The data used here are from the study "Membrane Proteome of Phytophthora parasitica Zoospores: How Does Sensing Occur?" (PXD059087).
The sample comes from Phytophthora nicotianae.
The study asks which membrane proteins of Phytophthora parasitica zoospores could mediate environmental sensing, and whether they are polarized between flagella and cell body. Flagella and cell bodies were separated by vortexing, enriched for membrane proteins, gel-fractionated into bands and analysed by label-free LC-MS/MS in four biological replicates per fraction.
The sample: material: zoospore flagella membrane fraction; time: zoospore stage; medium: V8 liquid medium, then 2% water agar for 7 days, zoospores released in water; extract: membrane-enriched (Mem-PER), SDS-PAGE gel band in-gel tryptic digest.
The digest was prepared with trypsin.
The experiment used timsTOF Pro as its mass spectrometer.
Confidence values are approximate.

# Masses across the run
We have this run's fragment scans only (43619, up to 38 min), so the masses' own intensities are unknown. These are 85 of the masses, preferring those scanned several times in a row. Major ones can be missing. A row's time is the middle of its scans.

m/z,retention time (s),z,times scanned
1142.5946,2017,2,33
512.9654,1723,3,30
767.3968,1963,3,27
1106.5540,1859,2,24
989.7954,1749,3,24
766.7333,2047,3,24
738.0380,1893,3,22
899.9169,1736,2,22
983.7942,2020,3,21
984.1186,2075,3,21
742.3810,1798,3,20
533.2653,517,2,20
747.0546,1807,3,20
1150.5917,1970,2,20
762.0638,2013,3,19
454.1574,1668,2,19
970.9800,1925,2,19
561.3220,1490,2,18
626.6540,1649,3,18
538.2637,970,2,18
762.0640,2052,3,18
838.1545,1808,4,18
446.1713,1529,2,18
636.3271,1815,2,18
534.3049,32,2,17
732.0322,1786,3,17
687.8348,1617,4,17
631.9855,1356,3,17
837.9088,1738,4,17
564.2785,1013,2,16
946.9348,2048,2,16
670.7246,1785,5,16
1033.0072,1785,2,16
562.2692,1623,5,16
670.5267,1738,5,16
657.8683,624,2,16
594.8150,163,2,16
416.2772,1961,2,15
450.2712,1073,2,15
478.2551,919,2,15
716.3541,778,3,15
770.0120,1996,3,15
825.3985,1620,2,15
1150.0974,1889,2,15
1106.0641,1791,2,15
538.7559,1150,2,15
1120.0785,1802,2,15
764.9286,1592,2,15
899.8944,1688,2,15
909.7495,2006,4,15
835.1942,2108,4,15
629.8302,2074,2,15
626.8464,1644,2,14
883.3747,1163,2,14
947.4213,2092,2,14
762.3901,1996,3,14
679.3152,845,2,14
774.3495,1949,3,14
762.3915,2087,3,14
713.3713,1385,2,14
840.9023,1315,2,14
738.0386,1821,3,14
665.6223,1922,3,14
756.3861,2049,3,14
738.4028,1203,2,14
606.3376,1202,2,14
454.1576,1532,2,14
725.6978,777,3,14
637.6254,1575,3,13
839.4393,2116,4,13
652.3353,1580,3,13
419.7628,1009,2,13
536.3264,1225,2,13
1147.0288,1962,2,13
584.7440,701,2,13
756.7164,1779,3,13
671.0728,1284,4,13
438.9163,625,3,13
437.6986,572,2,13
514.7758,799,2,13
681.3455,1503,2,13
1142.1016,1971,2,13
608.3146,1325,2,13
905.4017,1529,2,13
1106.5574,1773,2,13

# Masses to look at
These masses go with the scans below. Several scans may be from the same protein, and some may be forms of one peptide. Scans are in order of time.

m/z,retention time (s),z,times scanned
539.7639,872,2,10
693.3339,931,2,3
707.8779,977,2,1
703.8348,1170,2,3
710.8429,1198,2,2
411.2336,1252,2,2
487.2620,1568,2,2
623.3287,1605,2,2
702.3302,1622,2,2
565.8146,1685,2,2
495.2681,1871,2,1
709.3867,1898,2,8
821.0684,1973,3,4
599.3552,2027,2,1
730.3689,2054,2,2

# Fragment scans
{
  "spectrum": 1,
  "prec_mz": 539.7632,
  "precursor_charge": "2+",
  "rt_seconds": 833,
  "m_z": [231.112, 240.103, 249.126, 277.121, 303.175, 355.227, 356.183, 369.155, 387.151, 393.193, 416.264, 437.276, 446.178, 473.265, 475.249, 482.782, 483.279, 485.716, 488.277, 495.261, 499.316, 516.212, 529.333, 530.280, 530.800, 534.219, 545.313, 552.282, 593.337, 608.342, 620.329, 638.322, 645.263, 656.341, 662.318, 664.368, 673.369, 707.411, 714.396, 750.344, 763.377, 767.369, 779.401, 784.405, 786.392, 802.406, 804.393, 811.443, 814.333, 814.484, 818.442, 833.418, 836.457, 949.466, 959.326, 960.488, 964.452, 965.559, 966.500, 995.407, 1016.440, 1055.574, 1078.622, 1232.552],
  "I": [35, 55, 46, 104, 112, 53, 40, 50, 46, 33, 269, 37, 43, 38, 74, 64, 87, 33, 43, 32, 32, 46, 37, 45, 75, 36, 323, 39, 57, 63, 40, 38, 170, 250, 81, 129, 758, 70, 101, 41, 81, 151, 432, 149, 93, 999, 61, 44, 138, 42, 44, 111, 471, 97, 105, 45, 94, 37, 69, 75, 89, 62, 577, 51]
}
Proposed sequence: EFEQELQR, confident
Source protein: Uncharacterized protein (L914_15921, W2MME6)
Labelled peaks: a2 249.126, b2 277.121, y2 303.175, int(EQE) 387.151, y6-NH3++ 393.193, y3 416.264, y7++ 475.249, b4-H2O 516.212, b4 534.219, y4 545.313, b5-H2O 645.263, y5-NH3 656.341, y5 673.369, y6-H2O 784.405, y6 802.406, y7 949.466

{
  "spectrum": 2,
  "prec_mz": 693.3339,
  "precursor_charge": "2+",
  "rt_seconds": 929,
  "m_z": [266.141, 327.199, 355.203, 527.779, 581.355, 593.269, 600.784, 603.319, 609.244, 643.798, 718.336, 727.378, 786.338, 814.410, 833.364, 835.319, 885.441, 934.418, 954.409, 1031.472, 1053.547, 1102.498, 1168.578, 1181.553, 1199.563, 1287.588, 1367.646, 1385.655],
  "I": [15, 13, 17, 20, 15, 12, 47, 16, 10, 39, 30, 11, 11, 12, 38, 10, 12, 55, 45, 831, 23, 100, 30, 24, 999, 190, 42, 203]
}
Proposed sequence: VSPAPTDDELDAR, confident
Source protein: Uncharacterized protein (L914_15921, W2MME6)
Labelled peaks: b4 355.203, y5 603.319, y12++ 643.798, y6 718.336, y7 833.364, y8 934.418, y9 1031.472, y10 1102.498, y11-H2O 1181.553, y11 1199.563

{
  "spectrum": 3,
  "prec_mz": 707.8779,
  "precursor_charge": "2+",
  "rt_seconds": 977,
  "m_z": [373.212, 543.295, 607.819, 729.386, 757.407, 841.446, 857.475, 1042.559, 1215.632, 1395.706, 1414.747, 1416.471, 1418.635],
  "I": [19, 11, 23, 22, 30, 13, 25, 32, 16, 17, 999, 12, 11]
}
Proposed sequence: SIEDLKAEGVPEK, probable
Source protein: Glucose-6-phosphate isomerase (L915_01139, W2HNI3)
Labelled peaks: y3 373.212, y10++ 543.295, y11++ 607.819, y7 729.386, b7 757.407, y8 857.475, b10 1042.559, prec 1414.747

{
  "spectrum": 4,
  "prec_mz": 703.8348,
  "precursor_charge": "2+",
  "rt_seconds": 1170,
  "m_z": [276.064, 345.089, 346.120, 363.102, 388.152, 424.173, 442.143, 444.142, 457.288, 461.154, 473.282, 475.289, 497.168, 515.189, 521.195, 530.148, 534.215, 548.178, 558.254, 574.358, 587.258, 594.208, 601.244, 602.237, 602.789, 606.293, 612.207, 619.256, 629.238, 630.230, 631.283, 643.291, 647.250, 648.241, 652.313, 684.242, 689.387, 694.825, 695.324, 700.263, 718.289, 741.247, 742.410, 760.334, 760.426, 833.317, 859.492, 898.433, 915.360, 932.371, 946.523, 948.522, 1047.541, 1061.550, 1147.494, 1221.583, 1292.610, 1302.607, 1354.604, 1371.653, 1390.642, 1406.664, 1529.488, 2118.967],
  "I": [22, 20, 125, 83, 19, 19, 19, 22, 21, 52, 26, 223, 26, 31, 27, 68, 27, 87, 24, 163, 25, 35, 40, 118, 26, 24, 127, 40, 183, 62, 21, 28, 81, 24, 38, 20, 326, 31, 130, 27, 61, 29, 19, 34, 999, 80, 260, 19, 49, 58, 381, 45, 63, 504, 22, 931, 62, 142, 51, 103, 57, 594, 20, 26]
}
Proposed sequence: NAC(cam)DSVADVSQLK, confident
Source protein: Protein arginine N-methyltransferase domain-containing protein (AM588_10003305, A0A0W8D6I9)
Labelled peaks: int(C(cam)D) 276.064, b3 346.120, b4 461.154, y4 475.289, b5 548.178, y5 574.358, y11-NH3++ 602.789, a6 619.256, b6-H2O 629.238, b6-NH3 630.230, b6 647.250, y6 689.387, prec-H2O++ 694.825, prec-NH3++ 695.324, b7 718.289, y7-H2O 742.410, y7 760.426, b8 833.317, y8 859.492, b9-NH3 915.360, b9 932.371, y9 946.523, y10 1061.550, y11 1221.583, y12 1292.610, prec 1406.664

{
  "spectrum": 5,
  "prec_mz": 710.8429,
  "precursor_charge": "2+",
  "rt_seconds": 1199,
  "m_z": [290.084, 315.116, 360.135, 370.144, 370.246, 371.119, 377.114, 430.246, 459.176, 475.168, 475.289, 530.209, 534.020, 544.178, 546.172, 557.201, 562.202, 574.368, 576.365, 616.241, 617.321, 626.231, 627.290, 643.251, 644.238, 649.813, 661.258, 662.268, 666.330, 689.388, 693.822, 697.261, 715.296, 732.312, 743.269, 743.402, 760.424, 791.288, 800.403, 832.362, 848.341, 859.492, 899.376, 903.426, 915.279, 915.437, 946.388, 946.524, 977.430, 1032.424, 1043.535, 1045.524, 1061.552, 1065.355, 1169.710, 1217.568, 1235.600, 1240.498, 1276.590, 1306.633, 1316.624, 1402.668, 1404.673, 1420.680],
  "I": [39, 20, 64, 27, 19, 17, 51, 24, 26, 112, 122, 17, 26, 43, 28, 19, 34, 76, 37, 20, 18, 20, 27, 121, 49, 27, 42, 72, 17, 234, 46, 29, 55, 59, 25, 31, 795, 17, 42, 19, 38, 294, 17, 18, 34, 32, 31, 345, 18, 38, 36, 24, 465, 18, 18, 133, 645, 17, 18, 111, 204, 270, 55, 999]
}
Against scan 4, this peptide measures about 14.02 Da heavier. Recurring here: that scan's y4, y6, y7, y8, y9 and y10. Shifted by that mass: scan 4's b3 to 360.135, b4 to 475.168, b5 to 562.202, b6 to 661.258, b7 to 732.312.
Proposed sequence: NAC(pam)DSVADVSQLK, probable
Source protein: Protein arginine N-methyltransferase domain-containing protein (AM588_10003305, A0A0W8D6I9)
Labelled peaks: int(C(pam)D) 290.084, b3 360.135, y3-H2O 370.246, int(C(pam)DS) 377.114, y8++ 430.246, b4 475.168, y4 475.289, b5-H2O 544.178, b5 562.202, b6-H2O 643.251, b6-NH3 644.238, b6 661.258, y6 689.388, b7 732.312, y7-NH3 743.402, y7 760.424, y8 859.492, b9 946.388, y9 946.524, y10-H2O 1043.535, y10 1061.552, y11 1235.600, y12 1306.633, prec 1420.680

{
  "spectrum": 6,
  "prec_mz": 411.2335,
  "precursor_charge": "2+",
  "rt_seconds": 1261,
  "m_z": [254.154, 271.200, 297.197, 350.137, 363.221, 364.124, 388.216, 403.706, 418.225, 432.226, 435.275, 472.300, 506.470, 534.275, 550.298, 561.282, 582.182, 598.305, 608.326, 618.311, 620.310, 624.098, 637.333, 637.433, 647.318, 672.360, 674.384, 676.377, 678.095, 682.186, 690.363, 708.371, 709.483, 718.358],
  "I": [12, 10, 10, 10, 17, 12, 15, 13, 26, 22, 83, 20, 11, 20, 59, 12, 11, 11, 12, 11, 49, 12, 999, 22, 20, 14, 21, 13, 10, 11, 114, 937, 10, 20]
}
Proposed sequence: LASDFLR, confident
Source protein: RNA helicase (AM587_10013096, A0A0W8D9G7)
Labelled peaks: b3-H2O 254.154, int(SDF) 350.137, y3 435.275, y4 550.298, y5-NH3 620.310, y5 637.333, y6-H2O 690.363, y6 708.371

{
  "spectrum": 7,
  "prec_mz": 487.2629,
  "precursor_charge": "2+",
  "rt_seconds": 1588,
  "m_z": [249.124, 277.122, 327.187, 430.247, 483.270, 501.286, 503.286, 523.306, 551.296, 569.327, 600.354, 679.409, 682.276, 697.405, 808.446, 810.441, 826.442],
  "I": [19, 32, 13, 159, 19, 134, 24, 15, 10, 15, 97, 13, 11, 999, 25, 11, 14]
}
Proposed sequence: FEPVAPWK, confident
Source protein: Uncharacterized protein (L914_15921, W2MME6)
Labelled peaks: a2 249.124, b2 277.122, y3 430.247, y4 501.286, y5 600.354, y6 697.405, y7-H2O 808.446, y7 826.442

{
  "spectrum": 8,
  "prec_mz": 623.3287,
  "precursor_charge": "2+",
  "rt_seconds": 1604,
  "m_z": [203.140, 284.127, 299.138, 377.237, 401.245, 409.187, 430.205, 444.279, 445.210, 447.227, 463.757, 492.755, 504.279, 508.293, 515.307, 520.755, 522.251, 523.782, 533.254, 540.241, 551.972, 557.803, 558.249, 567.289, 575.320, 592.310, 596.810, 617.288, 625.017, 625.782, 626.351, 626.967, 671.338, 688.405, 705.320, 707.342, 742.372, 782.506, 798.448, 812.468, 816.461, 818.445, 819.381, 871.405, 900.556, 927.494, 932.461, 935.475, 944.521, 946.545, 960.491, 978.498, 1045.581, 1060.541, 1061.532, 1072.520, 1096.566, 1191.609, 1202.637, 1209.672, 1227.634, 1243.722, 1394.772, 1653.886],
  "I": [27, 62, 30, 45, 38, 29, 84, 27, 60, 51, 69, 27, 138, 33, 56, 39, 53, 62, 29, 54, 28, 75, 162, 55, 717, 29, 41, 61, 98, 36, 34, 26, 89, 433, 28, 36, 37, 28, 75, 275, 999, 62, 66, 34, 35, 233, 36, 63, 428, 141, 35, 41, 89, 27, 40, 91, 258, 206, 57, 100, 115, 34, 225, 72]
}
Proposed sequence: (ac)-ASTQQIAELSR, confident
Source protein: Uncharacterized protein (L914_15236, W2KL22)
Labelled peaks: b3-H2O 284.127, y8-H2O++ 463.757, y4 504.279, b5-H2O 540.241, y10-H2O++ 557.803, b5 558.249, y5 575.320, b6 671.338, y6 688.405, b7 742.372, y7-H2O 798.448, y7 816.461, b8 871.405, y8-NH3 927.494, y8 944.521, y9 1045.581

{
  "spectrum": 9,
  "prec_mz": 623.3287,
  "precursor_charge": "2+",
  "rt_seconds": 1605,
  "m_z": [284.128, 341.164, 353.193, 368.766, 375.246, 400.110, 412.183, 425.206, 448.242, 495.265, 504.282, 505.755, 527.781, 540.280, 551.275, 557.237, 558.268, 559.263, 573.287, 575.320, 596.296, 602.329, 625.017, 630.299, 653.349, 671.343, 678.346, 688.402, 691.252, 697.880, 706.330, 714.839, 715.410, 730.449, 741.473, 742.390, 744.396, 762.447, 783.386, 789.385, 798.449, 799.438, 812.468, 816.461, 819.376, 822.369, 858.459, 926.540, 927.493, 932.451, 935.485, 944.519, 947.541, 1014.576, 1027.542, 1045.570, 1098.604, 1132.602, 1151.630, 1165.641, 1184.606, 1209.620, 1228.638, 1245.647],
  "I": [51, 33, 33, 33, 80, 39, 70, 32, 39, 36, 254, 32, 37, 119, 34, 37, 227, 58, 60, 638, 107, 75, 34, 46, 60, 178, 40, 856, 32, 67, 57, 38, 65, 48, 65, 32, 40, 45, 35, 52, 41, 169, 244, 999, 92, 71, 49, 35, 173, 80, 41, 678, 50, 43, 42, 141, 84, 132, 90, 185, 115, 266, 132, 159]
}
The same precursor as scan 8 and at about the same time. Shared peaks include scan 8's b6, y4, y5, y6, y7, y8 and y9.
Proposed sequence: (ac)-ASTQQIAELSR, confident
Source protein: Uncharacterized protein (L914_15236, W2KL22)
Labelled peaks: b3-H2O 284.128, b4-H2O 412.183, y4 504.282, y5 575.320, b6 671.343, y6 688.402, y7-H2O 798.449, y7-NH3 799.438, y7 816.461, y8-NH3 927.493, y8 944.519, y9 1045.570, y10 1132.602, prec 1245.647

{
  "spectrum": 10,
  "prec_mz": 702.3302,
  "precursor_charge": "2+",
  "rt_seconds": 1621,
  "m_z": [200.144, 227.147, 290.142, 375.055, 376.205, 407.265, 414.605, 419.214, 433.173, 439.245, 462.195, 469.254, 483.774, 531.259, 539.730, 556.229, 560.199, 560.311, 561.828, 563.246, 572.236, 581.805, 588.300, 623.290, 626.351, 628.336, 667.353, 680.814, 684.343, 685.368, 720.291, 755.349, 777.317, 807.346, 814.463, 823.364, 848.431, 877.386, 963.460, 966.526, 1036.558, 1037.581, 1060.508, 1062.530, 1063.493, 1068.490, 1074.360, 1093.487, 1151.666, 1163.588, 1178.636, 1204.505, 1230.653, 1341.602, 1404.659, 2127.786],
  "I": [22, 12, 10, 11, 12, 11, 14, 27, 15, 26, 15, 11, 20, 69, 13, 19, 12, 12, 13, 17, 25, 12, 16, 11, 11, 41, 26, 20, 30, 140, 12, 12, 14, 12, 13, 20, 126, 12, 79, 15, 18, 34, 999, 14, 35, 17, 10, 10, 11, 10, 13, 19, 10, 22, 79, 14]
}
Proposed sequence: DDIPDYGPLQDR, confident
Source protein: Uncharacterized protein (L914_15921, W2MME6)
Labelled peaks: int(PDYG) 433.173, b5 556.229, y6-H2O 667.353, y6 685.368, y7 848.431, y8 963.460, y9 1060.508

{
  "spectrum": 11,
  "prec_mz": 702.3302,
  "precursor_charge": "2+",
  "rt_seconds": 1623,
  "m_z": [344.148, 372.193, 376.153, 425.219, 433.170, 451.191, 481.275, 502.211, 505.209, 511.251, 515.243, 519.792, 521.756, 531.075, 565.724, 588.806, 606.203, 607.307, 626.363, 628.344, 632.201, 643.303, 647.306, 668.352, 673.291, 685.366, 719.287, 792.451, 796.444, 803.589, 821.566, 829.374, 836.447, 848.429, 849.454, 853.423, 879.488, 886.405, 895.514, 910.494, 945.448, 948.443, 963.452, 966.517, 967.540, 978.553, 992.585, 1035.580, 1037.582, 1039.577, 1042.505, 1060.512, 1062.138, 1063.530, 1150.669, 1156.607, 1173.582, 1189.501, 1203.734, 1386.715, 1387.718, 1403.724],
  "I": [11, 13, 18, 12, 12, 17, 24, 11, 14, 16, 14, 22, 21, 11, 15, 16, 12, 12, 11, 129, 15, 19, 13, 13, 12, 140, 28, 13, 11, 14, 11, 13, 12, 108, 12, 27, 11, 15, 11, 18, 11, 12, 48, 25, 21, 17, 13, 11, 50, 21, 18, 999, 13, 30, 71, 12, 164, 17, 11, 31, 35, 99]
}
The same precursor as scan 10 and at about the same time. Shared peaks include that scan's y6, y7, y8 and y9.
Proposed sequence: DDIPDYGPLQDR, confident
Source protein: Uncharacterized protein (L914_15921, W2MME6)
Labelled peaks: b3 344.148, int(PDY) 376.153, int(PDYG) 433.170, y9-H2O++ 521.756, y5 628.344, y6 685.366, b6 719.287, y7 848.429, y8-H2O 945.448, y8 963.452, y9-H2O 1042.505, y9 1060.512, y10 1173.582

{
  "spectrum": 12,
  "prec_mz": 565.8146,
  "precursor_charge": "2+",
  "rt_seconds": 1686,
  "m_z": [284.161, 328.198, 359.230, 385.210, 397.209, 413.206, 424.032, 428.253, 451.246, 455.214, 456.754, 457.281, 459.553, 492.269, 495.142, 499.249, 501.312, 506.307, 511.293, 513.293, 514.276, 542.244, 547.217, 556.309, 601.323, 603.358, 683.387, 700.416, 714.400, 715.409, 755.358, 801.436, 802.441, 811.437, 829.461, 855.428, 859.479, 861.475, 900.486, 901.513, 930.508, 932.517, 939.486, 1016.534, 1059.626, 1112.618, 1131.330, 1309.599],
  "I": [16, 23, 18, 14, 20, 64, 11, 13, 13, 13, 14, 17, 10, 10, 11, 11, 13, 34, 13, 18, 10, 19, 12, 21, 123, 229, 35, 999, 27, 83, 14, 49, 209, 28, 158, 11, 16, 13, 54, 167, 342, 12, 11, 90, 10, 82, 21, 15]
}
Proposed sequence: SLTEPPFIAR, confident
Source protein: RER1 protein (AM587_10004258, A0A0W8DNW9)
Labelled peaks: b3-H2O 284.161, b4-H2O 413.206, y8-H2O++ 456.754, y4 506.307, y9-H2O++ 513.293, y5 603.358, y6-NH3 683.387, y6 700.416, y7-H2O 811.437, y7 829.461, y8 930.508

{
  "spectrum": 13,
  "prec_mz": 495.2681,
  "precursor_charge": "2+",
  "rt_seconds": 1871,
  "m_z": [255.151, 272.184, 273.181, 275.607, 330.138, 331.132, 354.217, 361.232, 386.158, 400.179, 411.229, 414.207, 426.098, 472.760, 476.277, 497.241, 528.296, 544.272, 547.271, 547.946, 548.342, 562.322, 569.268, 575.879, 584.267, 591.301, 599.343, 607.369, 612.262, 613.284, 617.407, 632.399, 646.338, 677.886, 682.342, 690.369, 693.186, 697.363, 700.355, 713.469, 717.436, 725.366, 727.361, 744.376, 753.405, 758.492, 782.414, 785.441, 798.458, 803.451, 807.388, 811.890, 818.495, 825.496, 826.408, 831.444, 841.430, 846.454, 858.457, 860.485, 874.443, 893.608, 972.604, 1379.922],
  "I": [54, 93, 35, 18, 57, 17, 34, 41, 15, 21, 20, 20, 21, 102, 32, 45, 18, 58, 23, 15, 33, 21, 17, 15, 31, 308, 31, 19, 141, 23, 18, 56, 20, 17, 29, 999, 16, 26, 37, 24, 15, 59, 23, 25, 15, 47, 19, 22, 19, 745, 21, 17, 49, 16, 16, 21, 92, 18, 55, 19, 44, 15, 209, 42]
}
Proposed sequence: WLVDDLTK, probable
Source protein: Glucose-6-phosphate isomerase (L915_01139, W2HNI3)
Labelled peaks: y4 476.277, y5 591.301, y6 690.369, y7-H2O 785.441, y7 803.451

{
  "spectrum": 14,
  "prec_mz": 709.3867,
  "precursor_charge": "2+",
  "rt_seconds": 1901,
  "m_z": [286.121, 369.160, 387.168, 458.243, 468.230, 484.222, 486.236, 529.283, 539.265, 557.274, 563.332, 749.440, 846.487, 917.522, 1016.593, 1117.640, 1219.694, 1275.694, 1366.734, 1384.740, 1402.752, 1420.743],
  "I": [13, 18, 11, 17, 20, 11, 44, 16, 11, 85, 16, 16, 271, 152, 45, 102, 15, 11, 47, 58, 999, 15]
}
Proposed sequence: no peptide assigned

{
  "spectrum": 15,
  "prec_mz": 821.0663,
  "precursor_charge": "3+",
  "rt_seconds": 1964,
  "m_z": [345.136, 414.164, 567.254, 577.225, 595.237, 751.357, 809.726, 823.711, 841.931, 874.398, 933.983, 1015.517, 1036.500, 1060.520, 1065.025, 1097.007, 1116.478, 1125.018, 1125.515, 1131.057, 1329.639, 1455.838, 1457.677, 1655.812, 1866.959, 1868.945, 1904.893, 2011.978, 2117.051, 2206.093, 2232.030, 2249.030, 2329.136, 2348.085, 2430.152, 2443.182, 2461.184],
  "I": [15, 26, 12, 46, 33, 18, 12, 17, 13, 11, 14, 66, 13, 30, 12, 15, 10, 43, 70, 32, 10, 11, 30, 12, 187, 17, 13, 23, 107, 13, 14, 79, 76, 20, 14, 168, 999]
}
Proposed sequence: none found

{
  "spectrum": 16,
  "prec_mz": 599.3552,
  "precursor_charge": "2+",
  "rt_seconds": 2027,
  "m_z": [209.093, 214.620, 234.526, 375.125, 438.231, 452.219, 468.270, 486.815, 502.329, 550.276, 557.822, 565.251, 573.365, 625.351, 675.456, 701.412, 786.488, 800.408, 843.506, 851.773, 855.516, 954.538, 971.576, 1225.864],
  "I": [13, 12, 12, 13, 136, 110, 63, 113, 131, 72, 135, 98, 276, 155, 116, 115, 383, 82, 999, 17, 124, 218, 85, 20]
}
Proposed sequence: (ac)-ALQGNVAILTR, confident
Source protein: Anamorsin homolog (L914_06456, W2J8T5)
Labelled peaks: y4 502.329, y5 573.365, y7 786.488, y8 843.506, y9-NH3 954.538, y9 971.576

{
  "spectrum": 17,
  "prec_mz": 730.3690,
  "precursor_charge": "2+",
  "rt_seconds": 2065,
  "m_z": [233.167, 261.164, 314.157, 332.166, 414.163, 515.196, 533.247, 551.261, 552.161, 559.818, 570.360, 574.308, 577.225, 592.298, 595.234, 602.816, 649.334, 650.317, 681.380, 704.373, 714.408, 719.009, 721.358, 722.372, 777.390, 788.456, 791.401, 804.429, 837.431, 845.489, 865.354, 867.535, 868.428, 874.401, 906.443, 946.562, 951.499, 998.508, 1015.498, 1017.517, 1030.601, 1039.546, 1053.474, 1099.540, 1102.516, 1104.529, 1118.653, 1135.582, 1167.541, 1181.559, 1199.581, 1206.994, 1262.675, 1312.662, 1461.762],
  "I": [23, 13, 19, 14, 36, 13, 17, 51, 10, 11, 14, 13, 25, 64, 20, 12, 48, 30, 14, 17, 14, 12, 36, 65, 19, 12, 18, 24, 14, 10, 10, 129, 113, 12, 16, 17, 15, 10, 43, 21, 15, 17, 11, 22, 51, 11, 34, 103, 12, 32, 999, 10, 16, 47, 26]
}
Proposed sequence: FLPSFFAVQEM(ox)K, confident
Source protein: N4-(Beta-N-acetylglucosaminyl)-L-asparaginase (L914_16353, W2ML60)
Labelled peaks: a2 233.167, b2 261.164, y4-H2O 533.247, b5-H2O 574.308, int(PSFFAV) 649.334, y5 650.317, y6 721.358, y7-CH4SO 804.429, y7 868.428, y8-CH4SO 951.499, y8 1015.498, y9 1102.516, y10-CH4SO 1135.582, y10-H2O 1181.559, y10 1199.581, y11 1312.662

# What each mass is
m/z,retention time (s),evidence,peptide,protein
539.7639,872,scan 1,EFEQELQR,Uncharacterized protein (W2MME6)
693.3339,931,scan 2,VSPAPTDDELDAR,Uncharacterized protein (W2MME6)
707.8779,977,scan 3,SIEDLKAEGVPEK,Glucose-6-phosphate isomerase (W2HNI3)
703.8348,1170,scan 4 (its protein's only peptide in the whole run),NAC(cam)DSVADVSQLK,Protein arginine N-methyltransferase domain-containing protein (A0A0W8D6I9) (rests on one peptide)
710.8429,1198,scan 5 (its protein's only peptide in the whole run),NAC(pam)DSVADVSQLK,Protein arginine N-methyltransferase domain-containing protein (A0A0W8D6I9) (rests on one peptide)
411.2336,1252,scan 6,LASDFLR,RNA helicase (A0A0W8D9G7)
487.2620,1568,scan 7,FEPVAPWK,Uncharacterized protein (W2MME6)
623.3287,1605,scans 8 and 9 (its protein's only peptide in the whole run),(ac)-ASTQQIAELSR,Uncharacterized protein (W2KL22) (rests on one peptide)
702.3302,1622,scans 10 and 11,DDIPDYGPLQDR,Uncharacterized protein (W2MME6)
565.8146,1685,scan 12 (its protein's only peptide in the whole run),SLTEPPFIAR,RER1 protein (A0A0W8DNW9) (rests on one peptide)
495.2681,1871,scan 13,WLVDDLTK,Glucose-6-phosphate isomerase (W2HNI3)
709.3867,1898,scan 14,unknown,-
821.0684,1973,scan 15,unknown,-
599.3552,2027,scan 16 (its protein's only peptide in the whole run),(ac)-ALQGNVAILTR,Anamorsin homolog (W2J8T5) (rests on one peptide)
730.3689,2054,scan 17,FLPSFFAVQEM(ox)K,N4-(Beta-N-acetylglucosaminyl)-L-asparaginase (W2ML60)

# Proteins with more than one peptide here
- Scans 1, 2, 7, 10 and 11: 4 peptides of Uncharacterized protein (L914_15921, W2MME6). These scans cover residues 52-59, 61-72, 119-131 and 135-142 of its 152 residues.
- Scans 3 and 13: 2 peptides of Glucose-6-phosphate isomerase (L915_01139, W2HNI3). These scans cover residues 225-232 and 447-459 of its 556 residues.